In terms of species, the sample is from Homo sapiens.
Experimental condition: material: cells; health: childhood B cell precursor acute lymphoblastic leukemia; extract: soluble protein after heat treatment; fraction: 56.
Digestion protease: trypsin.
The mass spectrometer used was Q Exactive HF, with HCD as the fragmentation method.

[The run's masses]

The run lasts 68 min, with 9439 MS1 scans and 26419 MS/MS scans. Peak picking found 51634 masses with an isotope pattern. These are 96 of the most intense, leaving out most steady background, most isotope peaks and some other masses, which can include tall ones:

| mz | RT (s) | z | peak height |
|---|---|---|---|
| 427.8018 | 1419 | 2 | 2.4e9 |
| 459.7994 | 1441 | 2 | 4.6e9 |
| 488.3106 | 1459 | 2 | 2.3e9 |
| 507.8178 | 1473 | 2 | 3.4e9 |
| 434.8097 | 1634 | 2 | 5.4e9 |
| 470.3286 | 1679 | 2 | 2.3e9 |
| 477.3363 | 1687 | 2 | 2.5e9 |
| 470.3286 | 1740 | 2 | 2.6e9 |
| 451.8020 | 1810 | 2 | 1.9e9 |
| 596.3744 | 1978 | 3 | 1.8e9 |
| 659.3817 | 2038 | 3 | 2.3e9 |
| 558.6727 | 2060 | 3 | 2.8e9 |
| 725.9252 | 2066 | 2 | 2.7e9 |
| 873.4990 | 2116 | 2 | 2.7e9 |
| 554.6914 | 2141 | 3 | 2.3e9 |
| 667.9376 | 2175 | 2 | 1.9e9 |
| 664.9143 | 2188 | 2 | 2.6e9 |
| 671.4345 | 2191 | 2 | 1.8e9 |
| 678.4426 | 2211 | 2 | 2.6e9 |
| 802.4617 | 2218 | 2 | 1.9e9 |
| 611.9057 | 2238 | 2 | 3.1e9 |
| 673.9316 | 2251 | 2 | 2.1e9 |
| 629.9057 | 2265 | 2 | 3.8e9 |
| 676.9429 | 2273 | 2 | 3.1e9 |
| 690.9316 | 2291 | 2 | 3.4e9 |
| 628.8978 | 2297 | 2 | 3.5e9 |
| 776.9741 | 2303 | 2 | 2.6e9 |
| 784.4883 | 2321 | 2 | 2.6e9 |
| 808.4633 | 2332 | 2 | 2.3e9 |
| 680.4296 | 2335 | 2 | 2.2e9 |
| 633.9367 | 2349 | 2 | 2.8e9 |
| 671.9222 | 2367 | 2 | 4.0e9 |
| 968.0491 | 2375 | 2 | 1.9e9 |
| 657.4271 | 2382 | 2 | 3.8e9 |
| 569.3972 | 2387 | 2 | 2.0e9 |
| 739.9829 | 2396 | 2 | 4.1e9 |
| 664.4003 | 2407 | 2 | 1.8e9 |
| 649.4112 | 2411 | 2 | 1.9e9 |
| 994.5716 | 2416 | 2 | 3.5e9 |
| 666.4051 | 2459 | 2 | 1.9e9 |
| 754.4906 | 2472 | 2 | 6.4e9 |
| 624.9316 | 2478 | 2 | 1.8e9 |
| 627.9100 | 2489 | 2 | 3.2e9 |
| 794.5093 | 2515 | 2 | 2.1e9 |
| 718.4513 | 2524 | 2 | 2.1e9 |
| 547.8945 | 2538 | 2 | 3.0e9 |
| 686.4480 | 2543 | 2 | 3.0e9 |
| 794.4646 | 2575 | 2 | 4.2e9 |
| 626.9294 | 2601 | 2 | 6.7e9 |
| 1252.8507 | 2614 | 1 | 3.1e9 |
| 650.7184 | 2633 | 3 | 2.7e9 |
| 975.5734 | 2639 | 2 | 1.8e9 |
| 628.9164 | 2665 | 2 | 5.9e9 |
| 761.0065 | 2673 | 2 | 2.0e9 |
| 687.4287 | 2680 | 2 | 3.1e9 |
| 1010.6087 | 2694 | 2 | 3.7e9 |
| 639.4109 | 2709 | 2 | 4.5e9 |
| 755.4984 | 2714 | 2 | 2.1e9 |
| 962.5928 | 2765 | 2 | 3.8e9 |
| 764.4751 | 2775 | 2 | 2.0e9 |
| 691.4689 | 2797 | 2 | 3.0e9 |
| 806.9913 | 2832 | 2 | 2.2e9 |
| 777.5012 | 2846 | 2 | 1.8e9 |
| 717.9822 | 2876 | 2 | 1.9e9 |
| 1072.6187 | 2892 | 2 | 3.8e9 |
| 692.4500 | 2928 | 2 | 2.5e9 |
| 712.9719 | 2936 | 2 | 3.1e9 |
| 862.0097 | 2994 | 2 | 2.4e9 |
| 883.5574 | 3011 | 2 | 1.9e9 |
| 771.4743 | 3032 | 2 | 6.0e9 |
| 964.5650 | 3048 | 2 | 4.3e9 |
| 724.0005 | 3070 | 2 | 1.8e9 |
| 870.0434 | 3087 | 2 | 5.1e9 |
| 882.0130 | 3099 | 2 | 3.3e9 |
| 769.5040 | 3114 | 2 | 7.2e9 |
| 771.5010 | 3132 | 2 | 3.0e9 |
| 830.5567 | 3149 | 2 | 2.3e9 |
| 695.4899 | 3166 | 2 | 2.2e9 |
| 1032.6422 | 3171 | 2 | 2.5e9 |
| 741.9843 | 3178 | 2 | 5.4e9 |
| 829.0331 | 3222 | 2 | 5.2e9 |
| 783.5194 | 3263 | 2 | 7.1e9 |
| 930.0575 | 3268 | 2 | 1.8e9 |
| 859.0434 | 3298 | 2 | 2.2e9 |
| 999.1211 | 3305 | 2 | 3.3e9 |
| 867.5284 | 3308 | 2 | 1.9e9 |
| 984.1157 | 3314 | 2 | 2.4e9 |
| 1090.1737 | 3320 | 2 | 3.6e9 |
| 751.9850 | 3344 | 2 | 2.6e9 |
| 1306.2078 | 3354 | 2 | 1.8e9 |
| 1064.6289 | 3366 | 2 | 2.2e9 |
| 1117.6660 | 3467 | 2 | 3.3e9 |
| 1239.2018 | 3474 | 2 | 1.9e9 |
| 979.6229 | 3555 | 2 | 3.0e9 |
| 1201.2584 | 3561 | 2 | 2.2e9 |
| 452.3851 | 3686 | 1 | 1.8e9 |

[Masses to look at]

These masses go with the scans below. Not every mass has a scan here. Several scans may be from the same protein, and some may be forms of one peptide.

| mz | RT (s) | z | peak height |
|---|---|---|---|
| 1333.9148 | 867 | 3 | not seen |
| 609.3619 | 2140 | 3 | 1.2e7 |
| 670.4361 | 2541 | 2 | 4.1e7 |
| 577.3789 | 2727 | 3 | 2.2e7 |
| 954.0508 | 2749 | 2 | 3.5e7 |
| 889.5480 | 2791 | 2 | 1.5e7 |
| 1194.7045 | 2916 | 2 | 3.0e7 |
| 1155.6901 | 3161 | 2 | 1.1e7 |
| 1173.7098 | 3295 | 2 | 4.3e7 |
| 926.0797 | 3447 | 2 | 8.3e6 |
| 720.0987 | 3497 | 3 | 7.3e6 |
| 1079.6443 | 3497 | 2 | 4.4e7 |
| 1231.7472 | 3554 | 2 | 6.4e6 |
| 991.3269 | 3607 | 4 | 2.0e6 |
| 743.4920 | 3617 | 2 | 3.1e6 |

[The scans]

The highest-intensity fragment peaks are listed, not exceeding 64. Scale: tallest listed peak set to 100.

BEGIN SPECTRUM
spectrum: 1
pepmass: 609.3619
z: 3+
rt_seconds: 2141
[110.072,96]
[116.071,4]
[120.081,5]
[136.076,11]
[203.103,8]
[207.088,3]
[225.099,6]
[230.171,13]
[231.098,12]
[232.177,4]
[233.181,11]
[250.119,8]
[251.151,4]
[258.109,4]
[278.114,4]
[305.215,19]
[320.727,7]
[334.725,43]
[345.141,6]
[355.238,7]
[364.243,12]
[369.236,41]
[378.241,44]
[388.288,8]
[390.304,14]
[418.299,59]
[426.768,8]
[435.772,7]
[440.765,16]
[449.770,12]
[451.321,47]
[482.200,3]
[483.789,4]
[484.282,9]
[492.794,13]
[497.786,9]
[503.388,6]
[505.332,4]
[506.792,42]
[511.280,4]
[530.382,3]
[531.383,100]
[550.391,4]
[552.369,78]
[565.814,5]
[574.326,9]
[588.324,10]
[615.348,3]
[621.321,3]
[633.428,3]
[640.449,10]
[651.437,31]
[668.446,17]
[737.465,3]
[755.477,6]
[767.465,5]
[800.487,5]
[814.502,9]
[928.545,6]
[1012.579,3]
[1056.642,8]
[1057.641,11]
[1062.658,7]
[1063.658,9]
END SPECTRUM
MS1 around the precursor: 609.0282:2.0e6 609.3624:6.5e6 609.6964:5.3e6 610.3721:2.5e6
Candidate: (tmtpro)-LLHSE(me)NYVTK(tmtpro)
Assignment confidence: very likely, 90%
Alternative assignments: none in contention
Source protein: Calcium-binding protein 39 (CAB39, Q9Y376)
Annotated peaks: 110.072 immonium H, 136.076 immonium Y, 203.103 internal SE(me)-CO, 207.088 internal HS-H2O, 225.099 internal HS, 231.098 internal SE(me), 250.119 internal NY-CO, 251.151 internal LH, 258.109 internal E(me)N, 278.114 internal NY, 305.215 cleaved tag, 334.725 b3²⁺, 345.141 internal SE(me)N, 369.236 b4-H2O²⁺, 378.241 b4²⁺, 390.304 a1, 418.299 b1, 440.765 b5-H2O²⁺, 449.770 b5²⁺, 451.321 y1, 482.200 internal HSE(me)N, 497.786 b6-H2O²⁺, 503.388 a2, 506.792 b6²⁺, 531.383 b2, 552.369 y2, 588.324 b7²⁺, 633.428 y3-H2O, 640.449 a3, 651.437 y3, 668.446 b3, 737.465 b4-H2O, 755.477 b4, 814.502 y4, 928.545 y5, 1012.579 b6

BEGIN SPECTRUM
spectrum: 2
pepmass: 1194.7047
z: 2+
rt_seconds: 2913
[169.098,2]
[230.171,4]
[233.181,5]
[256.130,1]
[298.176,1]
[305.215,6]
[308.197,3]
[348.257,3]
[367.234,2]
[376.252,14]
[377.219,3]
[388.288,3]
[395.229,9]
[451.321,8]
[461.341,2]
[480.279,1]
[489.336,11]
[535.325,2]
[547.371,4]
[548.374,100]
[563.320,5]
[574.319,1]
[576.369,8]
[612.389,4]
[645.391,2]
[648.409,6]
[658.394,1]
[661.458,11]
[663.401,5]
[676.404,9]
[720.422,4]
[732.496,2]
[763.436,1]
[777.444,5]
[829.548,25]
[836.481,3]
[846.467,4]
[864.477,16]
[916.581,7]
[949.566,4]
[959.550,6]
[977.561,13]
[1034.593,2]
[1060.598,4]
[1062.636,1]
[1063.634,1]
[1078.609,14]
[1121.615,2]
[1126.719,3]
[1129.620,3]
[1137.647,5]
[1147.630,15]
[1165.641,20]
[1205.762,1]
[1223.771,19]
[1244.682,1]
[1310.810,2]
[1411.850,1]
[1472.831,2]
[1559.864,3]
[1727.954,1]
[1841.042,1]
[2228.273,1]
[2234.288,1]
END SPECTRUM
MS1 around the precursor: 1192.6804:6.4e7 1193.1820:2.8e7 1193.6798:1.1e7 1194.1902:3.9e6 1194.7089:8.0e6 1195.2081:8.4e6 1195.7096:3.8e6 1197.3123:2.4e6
Candidate: (tmtpro)-ALSSGGSITSPPLSPALPK(tmtpro)
Assignment confidence: near certain, 99%
Alternative assignments: none in contention
Source protein: GRB10-interacting GYF protein 2 (GIGYF2, Q6Y7W6)
Annotated peaks: 169.098 internal PA, 256.130 internal SPA, 298.176 internal PLS, 305.215 cleaved tag, 308.197 internal PPL, 348.257 a1, 376.252 b1, 395.229 internal SPPL, 451.321 y1, 461.341 a2, 489.336 b2, 548.374 y2, 563.320 internal PPLSPA, 576.369 b3, 612.389 y9²⁺, 645.391 b4-H2O, 661.458 y3, 663.401 b4, 720.422 b5, 732.496 y4, 777.444 b6, 829.548 y5, 836.481 a7, 846.467 b7-H2O, 864.477 b7, 916.581 y6, 949.566 a8, 959.550 b8-H2O, 977.561 b8, 1060.598 b9-H2O, 1078.609 b9, 1126.719 y8, 1137.647 a10, 1147.630 b10-H2O, 1165.641 b10, 1205.762 y9-H2O, 1223.771 y9, 1244.682 b11-H2O, 1310.810 y10, 1411.850 y11, 1472.831 b13, 1559.864 b14, 1727.954 b16, 1841.042 b17

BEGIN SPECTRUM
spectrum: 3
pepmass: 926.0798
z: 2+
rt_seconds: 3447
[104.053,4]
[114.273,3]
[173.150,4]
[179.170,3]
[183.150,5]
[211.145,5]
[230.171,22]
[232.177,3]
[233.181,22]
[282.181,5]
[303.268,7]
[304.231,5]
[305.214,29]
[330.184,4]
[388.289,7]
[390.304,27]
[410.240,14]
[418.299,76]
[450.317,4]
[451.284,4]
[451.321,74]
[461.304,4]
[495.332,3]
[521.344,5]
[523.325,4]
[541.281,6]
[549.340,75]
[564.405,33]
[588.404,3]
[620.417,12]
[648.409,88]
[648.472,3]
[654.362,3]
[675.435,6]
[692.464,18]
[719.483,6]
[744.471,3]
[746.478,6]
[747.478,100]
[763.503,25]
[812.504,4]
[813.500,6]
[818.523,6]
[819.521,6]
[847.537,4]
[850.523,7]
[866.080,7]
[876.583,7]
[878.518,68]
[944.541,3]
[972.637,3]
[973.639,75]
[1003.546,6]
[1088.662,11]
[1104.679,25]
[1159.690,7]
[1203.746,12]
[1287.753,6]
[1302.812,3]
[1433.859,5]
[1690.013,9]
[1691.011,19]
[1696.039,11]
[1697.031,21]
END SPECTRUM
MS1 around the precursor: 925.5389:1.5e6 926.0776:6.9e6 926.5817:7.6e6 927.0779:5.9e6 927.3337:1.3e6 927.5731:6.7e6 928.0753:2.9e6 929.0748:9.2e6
Candidate: (tmtpro)-LMVVMPLAQIK(tmtpro)
Assignment confidence: near certain, 99%
Alternative assignments: none in contention
Source protein: BCAS3 microtubule associated cell migration factor (BCAS3, Q9H6U6)
Annotated peaks: 104.053 immonium M, 183.150 internal PL-CO, 211.145 internal PL, 282.181 internal PLA, 305.214 cleaved tag, 330.184 internal MVV, 390.304 a1, 410.240 internal PLAQ, 418.299 b1, 451.321 y1, 521.344 a2, 523.325 internal PLAQI, 549.340 b2, 564.405 y2, 620.417 a3, 648.409 b3, 675.435 y3-NH3, 692.464 y3, 719.483 a4, 746.478 y4-NH3, 747.478 b4, 763.503 y4, 850.523 a5, 876.583 y5, 878.518 b5, 973.639 y6, 1088.662 b7, 1104.679 y7, 1159.690 b8, 1203.746 y8, 1287.753 b9, 1302.812 y9, 1433.859 y10

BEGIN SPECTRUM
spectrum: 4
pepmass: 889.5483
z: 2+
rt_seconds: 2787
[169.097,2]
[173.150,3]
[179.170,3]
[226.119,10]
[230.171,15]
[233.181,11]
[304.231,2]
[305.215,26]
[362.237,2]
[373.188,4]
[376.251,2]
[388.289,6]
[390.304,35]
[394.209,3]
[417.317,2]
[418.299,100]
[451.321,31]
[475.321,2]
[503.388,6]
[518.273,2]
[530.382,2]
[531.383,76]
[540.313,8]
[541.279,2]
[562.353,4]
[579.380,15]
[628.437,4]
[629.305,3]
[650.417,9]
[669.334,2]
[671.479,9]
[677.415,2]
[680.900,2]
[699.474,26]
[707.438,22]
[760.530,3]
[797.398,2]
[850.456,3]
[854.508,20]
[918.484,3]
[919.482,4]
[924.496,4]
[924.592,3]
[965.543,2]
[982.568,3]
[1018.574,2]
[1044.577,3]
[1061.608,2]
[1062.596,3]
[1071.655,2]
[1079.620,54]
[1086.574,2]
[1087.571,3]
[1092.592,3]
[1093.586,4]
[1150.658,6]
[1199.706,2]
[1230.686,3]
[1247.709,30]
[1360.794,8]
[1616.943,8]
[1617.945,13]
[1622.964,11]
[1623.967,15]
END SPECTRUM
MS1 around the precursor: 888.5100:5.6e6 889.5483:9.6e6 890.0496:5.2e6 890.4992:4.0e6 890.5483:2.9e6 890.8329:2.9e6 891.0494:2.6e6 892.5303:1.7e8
Candidate: (tmtpro)-ILPAPQFGAQK(tmtpro)
Assignment confidence: near certain, 99%
Alternative assignments: none in contention
Source protein: BCAS3 microtubule associated cell migration factor (BCAS3, Q9H6U6)
Annotated peaks: 169.097 internal PA, 226.119 internal PQ, 305.215 cleaved tag, 373.188 internal PQF, 390.304 a1, 394.209 internal PAPQ, 418.299 b1, 451.321 y1, 503.388 a2, 531.383 b2, 540.313 y7²⁺, 541.279 internal PAPQF, 562.353 y2-NH3, 579.380 y2, 628.437 b3, 629.305 internal PQFGAQ, 650.417 y3, 671.479 a4, 680.900 y10²⁺, 699.474 b4, 707.438 y4, 854.508 y5, 924.592 b6, 965.543 y6-NH3, 982.568 y6, 1062.596 y7-NH3, 1071.655 b7, 1079.620 y7, 1150.658 y8, 1199.706 b9, 1230.686 y9-NH3, 1247.709 y9, 1360.794 y10

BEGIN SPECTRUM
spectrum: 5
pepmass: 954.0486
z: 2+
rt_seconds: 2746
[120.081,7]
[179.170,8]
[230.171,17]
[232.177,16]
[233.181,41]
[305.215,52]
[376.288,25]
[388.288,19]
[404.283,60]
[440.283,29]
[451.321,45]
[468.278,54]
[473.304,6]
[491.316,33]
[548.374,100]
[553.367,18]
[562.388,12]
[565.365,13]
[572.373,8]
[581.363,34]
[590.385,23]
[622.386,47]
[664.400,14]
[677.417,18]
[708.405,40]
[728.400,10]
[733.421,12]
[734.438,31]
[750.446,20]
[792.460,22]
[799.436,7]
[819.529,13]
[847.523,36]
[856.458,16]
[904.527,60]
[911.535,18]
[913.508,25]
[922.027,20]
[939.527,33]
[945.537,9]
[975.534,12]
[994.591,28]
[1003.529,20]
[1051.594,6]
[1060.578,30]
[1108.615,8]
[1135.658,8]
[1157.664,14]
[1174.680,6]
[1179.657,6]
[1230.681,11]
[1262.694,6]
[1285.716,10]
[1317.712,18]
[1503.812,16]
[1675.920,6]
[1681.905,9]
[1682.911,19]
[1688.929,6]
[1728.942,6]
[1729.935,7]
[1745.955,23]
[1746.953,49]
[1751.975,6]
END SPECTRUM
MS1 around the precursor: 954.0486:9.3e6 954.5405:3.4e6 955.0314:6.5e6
Candidate: (tmtpro)-VSVSGIFYQGNK(tmtpro)
Assignment confidence: near certain, 99%
Alternative assignments: none in contention
Source protein: Protein-glucosylgalactosylhydroxylysine glucosidase (PGGHG, Q32M88)
Annotated peaks: 120.081 immonium F, 305.215 cleaved tag, 376.288 a1, 404.283 b1, 451.321 y1, 473.304 b2-H2O, 491.316 b2, 562.388 a3, 565.365 y2, 572.373 b3-H2O, 590.385 b3, 622.386 y3, 677.417 b4, 733.421 y4-NH3, 734.438 b5, 750.446 y4, 819.529 a6, 847.523 b6, 913.508 y5, 945.537 p-NH3²⁺, 994.591 b7, 1060.578 y6, 1157.664 b8, 1230.681 y8, 1285.716 b9, 1317.712 y9, 1503.812 y11

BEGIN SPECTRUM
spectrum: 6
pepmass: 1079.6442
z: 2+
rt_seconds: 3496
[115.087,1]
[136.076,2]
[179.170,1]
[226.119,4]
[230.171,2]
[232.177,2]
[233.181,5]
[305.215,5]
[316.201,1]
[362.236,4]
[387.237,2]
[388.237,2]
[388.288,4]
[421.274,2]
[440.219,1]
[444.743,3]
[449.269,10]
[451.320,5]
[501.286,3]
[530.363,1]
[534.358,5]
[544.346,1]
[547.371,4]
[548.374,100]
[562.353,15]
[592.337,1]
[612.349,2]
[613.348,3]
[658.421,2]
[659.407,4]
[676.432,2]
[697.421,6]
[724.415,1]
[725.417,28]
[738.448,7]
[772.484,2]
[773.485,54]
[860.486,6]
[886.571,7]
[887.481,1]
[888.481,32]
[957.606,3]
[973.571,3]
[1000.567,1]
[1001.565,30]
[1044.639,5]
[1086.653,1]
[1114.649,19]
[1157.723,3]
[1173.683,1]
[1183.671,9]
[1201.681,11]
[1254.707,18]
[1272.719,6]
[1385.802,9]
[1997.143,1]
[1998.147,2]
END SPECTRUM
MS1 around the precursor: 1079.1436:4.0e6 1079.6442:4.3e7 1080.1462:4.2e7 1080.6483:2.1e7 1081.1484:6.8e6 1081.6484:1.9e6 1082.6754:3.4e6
Candidate: (tmtpro)-GSLYYLLSALPQPK(tmtpro)
Assignment confidence: near certain, 99%
Alternative assignments: none in contention
Source protein: Protein-glucosylgalactosylhydroxylysine glucosidase (PGGHG, Q32M88)
Annotated peaks: 136.076 immonium Y, 226.119 internal PQ, 305.215 cleaved tag, 362.236 b1, 421.274 a2, 440.219 internal LYY, 449.269 b2, 451.320 y1, 530.363 y2-H2O, 534.358 a3, 544.346 b3-H2O, 548.374 y2, 562.353 b3, 658.421 y3-H2O, 659.407 y3-NH3, 676.432 y3, 697.421 a4, 725.417 b4, 773.485 y4, 860.486 a5, 886.571 y5, 888.481 b5, 957.606 y6, 973.571 a6, 1001.565 b6, 1044.639 y7, 1086.653 a7, 1114.649 b7, 1157.723 y8, 1173.683 a8, 1183.671 b8-H2O, 1201.681 b8, 1254.707 b9-H2O, 1272.719 b9, 1385.802 b10

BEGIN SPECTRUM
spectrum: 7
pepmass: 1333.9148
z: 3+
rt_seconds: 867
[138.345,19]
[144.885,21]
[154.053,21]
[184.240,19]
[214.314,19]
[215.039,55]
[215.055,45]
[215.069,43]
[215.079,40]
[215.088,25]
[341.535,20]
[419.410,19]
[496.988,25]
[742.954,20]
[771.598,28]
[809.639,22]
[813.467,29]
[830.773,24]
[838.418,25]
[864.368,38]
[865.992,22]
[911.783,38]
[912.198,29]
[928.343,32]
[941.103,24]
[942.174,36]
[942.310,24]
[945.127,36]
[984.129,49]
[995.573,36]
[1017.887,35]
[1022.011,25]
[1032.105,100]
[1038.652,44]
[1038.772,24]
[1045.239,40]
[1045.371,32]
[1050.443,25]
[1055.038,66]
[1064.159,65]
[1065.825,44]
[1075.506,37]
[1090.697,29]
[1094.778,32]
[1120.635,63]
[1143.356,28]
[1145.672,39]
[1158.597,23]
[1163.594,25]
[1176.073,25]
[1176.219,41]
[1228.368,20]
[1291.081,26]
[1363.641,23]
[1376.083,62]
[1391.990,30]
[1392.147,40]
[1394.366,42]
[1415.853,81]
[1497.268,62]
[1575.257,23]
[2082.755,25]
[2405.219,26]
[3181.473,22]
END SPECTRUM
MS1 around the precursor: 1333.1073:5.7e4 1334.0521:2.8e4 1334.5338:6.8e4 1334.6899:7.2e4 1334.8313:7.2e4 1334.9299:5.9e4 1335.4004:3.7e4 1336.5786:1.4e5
Candidate: no reliable match

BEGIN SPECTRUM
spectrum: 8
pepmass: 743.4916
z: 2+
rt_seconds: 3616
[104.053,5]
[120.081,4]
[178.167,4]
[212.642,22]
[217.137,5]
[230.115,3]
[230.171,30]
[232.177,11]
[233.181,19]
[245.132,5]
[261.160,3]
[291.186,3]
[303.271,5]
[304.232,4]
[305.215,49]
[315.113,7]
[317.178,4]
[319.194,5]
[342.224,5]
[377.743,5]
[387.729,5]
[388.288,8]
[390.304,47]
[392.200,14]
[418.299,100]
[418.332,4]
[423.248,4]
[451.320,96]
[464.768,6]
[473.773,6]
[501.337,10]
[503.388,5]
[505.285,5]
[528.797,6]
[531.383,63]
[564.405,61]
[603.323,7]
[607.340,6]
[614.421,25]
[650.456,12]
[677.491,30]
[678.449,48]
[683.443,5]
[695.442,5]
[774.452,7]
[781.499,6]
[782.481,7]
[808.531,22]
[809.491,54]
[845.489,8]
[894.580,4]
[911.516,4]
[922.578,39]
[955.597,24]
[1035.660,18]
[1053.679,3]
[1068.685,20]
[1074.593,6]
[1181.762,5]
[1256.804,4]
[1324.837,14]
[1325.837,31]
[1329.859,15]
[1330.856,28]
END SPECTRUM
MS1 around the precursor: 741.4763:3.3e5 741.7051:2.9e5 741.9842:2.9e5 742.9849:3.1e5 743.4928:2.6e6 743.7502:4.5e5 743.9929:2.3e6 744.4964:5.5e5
Candidate: (tmtpro)-ILFMLLK(tmtpro)
Assignment confidence: near certain, 99%
Alternative assignments: none in contention
Source protein: Calcium-binding protein 39 (CAB39, Q9Y376) (or a close relative)
Annotated peaks: 104.053 immonium M, 120.081 immonium F, 217.137 internal ML-CO, 245.132 internal ML, 261.160 internal LF, 305.215 cleaved tag, 390.304 a1, 392.200 internal LFM, 418.299 b1, 451.320 y1, 503.388 a2, 505.285 internal LFML, 531.383 b2, 564.405 y2, 650.456 a3, 677.491 y3, 678.449 b3, 781.499 a4, 808.531 y4, 809.491 b4, 894.580 a5, 922.578 b5, 955.597 y5, 1035.660 b6, 1068.685 y6

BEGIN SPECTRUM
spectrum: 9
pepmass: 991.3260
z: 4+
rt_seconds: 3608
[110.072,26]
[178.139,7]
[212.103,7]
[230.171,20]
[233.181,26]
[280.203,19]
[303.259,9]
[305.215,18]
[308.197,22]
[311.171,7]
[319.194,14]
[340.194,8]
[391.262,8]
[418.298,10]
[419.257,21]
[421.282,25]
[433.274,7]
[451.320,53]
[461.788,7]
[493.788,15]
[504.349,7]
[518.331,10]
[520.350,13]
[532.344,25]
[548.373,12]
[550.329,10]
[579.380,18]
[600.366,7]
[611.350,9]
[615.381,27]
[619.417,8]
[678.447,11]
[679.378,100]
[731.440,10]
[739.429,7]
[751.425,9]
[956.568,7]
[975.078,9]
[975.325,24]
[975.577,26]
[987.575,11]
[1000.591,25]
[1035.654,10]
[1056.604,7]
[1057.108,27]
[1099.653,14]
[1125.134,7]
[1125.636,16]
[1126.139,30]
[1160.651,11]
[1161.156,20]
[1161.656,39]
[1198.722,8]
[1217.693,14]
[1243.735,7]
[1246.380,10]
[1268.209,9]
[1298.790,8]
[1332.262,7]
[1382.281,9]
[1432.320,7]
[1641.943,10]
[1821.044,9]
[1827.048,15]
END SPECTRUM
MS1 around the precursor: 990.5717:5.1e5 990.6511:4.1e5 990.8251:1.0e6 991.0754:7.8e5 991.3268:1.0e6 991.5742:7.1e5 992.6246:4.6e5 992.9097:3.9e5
Candidate: (tmtpro)-NLM(ox)PPLLVVQTLAHNSTATLSVIRDYLVQK(tmtpro) with an M+3 precursor
Assignment confidence: very likely, 90%
Alternative assignments: none in contention
Source protein: Vacuolar protein sorting-associated protein 11 homolog (VPS11, Q9H270)
Annotated peaks: 110.072 immonium H, 305.215 cleaved tag, 308.197 internal PPL, 391.262 a1, 419.257 b1, 421.282 internal PPLL, 451.320 y1, 504.349 a2, 520.350 internal PPLLV, 532.344 b2, 579.380 y2, 615.381 b3-CH4SO, 619.417 internal PPLLVV, 678.447 y3, 679.378 b3, 1035.654 b7-CH4SO, 1056.604 y16²⁺, 1057.108 y16²⁺+i, 1099.653 b7, 1125.134 y17²⁺, 1125.636 y17²⁺+i, 1126.139 y17²⁺+2i, 1160.651 y18²⁺, 1161.156 y18²⁺+i, 1161.656 b19²⁺, 1198.722 b8

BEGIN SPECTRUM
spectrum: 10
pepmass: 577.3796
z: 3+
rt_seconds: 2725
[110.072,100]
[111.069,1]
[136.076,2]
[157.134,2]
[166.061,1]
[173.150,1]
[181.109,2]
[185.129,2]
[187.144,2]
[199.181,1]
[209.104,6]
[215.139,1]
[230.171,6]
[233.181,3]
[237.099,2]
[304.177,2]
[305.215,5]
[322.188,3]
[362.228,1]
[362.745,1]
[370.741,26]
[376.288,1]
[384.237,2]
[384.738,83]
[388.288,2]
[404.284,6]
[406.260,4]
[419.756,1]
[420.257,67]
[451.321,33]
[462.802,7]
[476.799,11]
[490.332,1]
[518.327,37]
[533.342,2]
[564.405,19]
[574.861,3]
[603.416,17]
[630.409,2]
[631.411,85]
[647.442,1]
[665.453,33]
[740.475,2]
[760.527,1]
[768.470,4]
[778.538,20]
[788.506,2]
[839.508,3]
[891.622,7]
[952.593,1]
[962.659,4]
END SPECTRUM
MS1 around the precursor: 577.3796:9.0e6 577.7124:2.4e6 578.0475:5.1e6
Candidate: (tmtpro)-VNIHAIITLK(tmtpro)
Assignment confidence: near certain, 99%
Alternative assignments: none in contention
Source protein: Leucine-rich repeat-containing protein 40 (LRRC40, Q9H9A6)
Annotated peaks: 110.072 immonium H, 157.134 internal AI-CO, 181.109 internal HA-CO, 185.129 internal AI, 187.144 internal IT-CO, 209.104 internal HA, 215.139 internal IT, 305.215 cleaved tag, 322.188 internal IHA, 376.288 a1, 384.738 b4²⁺, 404.284 b1, 420.257 b5²⁺, 451.321 y1, 476.799 b6²⁺, 490.332 a2, 518.327 b2, 533.342 b7²⁺, 564.405 y2, 574.861 b8-H2O²⁺, 603.416 a3, 631.411 b3, 647.442 y3-H2O, 665.453 y3, 740.475 a4, 760.527 y4-H2O, 768.470 b4, 778.538 y4, 839.508 b5, 891.622 y5, 952.593 b6, 962.659 y6

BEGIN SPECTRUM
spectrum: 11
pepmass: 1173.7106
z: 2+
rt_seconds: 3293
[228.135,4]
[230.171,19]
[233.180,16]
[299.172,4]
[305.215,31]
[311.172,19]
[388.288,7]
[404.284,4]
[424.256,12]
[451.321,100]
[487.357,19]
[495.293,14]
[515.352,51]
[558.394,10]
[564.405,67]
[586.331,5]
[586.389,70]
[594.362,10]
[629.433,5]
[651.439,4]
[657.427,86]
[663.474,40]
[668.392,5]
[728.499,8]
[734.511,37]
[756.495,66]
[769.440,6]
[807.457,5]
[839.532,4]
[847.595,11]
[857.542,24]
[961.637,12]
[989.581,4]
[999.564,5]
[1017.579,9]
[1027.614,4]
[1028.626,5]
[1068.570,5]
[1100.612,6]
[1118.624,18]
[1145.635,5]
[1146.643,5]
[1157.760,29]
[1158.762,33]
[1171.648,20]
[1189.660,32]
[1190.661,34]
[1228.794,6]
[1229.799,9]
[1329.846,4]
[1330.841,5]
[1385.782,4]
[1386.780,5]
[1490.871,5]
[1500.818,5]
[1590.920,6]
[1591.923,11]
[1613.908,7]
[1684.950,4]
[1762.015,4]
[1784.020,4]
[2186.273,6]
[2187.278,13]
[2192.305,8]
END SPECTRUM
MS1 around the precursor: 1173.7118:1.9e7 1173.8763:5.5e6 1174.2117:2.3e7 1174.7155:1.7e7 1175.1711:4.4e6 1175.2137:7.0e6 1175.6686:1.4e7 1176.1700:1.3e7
Candidate: (tmtpro)-PLAAVTC(cam)TAPVNIAVIK(tmtpro)
Assignment confidence: near certain, 99%
Alternative assignments: none in contention
Source protein: Diphosphomevalonate decarboxylase (MVD, P53602)
Annotated peaks: 228.135 internal NI, 299.172 internal NIA, 305.215 cleaved tag, 311.172 internal PVN, 424.256 internal PVNI, 451.321 y1, 487.357 a2, 495.293 internal PVNIA, 515.352 b2, 558.394 a3, 564.405 y2, 586.389 b3, 594.362 internal PVNIAV, 629.433 a4, 657.427 b4, 663.474 y3, 728.499 a5, 734.511 y4, 756.495 b5, 839.532 b6-H2O, 847.595 y5, 857.542 b6, 961.637 y6, 989.581 a7, 999.564 b7-H2O, 1017.579 b7, 1100.612 b8-H2O, 1118.624 b8, 1157.760 y8, 1158.762 y8+i, 1171.648 b9-H2O, 1189.660 b9, 1190.661 b9+i, 1228.794 y9, 1229.799 y9+i, 1329.846 y10, 1330.841 y10+i, 1385.782 b11, 1386.780 b11+i, 1590.920 y12, 1591.923 y12+i

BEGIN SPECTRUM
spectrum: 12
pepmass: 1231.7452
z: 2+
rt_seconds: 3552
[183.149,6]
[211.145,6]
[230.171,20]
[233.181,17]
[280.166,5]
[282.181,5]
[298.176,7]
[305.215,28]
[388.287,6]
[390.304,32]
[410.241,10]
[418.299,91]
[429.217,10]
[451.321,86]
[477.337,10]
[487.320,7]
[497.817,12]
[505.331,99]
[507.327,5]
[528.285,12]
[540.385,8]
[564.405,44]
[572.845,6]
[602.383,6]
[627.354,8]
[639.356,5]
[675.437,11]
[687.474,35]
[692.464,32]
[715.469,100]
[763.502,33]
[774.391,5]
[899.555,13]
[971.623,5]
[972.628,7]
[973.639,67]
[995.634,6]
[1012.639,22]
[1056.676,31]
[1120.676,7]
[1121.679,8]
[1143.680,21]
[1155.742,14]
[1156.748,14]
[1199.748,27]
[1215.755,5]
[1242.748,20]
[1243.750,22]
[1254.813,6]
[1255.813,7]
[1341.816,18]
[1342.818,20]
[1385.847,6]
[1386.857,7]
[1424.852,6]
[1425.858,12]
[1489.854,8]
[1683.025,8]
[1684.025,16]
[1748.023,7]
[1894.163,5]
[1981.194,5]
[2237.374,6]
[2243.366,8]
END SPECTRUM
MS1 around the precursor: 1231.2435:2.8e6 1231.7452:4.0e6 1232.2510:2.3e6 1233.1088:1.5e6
Candidate: (tmtpro)-LSPLPSLMVVM(ox)PLAQIK(tmtpro) with an M+1 precursor
Assignment confidence: near certain, 99%
Alternative assignments: none in contention
Source protein: BCAS3 microtubule associated cell migration factor (BCAS3, Q9H6U6)
Annotated peaks: 183.149 internal PL-CO, 211.145 internal PL, 280.166 internal SPL-H2O, 282.181 internal PLA, 298.176 internal SPL, 305.215 cleaved tag, 390.304 a1, 410.241 internal PLAQ, 418.299 b1, 429.217 internal PSLM, 451.321 y1, 477.337 a2, 487.320 b2-H2O, 505.331 b2, 528.285 internal PSLMV, 564.405 y2, 602.383 b3, 627.354 internal PSLMVV, 639.356 internal PLPSLM, 675.437 y3-NH3, 687.474 a4, 692.464 y3, 715.469 b4, 763.502 y4, 899.555 b6, 973.639 y6, 1012.639 b7, 1056.676 y7-CH4SO, 1120.676 y7, 1121.679 y7+i, 1143.680 b8, 1155.742 y8-CH4SO, 1156.748 y8-CH4SO+i, 1242.748 b9, 1243.750 b9+i, 1254.813 y9-CH4SO, 1255.813 y9-CH4SO+i, 1341.816 b10, 1342.818 b10+i, 1385.847 y10-CH4SO, 1386.857 y10-CH4SO+i, 1424.852 b11-CH4SO, 1425.858 b11-CH4SO+i, 1683.025 y13-CH4SO, 1684.025 y13-CH4SO+i

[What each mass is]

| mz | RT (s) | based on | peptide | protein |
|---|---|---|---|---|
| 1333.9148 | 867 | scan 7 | unknown | - |
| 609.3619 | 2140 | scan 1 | (tmtpro)-LLHSE(me)NYVTK(tmtpro) | CAB39 |
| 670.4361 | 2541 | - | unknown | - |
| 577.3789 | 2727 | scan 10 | (tmtpro)-VNIHAIITLK(tmtpro) | LRRC40 |
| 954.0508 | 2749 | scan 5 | (tmtpro)-VSVSGIFYQGNK(tmtpro) | PGGHG |
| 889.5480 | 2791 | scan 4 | (tmtpro)-ILPAPQFGAQK(tmtpro) | BCAS3 |
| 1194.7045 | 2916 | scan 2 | (tmtpro)-ALSSGGSITSPPLSPALPK(tmtpro) | GIGYF2 |
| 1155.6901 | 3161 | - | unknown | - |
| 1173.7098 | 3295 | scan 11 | (tmtpro)-PLAAVTC(cam)TAPVNIAVIK(tmtpro) | MVD |
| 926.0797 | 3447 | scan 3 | (tmtpro)-LMVVMPLAQIK(tmtpro) | BCAS3 |
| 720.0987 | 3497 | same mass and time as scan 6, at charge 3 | (tmtpro)-GSLYYLLSALPQPK(tmtpro) | PGGHG |
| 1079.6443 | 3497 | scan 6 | (tmtpro)-GSLYYLLSALPQPK(tmtpro) | PGGHG |
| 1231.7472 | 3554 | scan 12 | (tmtpro)-LSPLPSLMVVM(ox)PLAQIK(tmtpro) with an M+1 precursor | BCAS3 |
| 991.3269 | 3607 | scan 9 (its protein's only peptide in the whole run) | (tmtpro)-NLM(ox)PPLLVVQTLAHNSTATLSVIRDYLVQK(tmtpro) with an M+3 precursor | VPS11 (rests on one peptide) |
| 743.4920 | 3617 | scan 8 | (tmtpro)-ILFMLLK(tmtpro) | CAB39 (or a close relative) |

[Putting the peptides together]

- Scans 1 and 8: 2 peptides of Calcium-binding protein 39 (CAB39, Q9Y376). These scans cover residues 126-132 and 217-226 of its 341 residues. 1 of the peptides could also come from a close relative.
- Scans 3, 4 and 12: 3 peptides of BCAS3 microtubule associated cell migration factor (BCAS3, Q9H6U6). These scans cover residues 128-138 and 517-533 of its 928 residues.
- Scans 5 and 6: 2 peptides of Protein-glucosylgalactosylhydroxylysine glucosidase (PGGHG, Q32M88). These scans cover residues 258-271 and 622-633 of its 737 residues.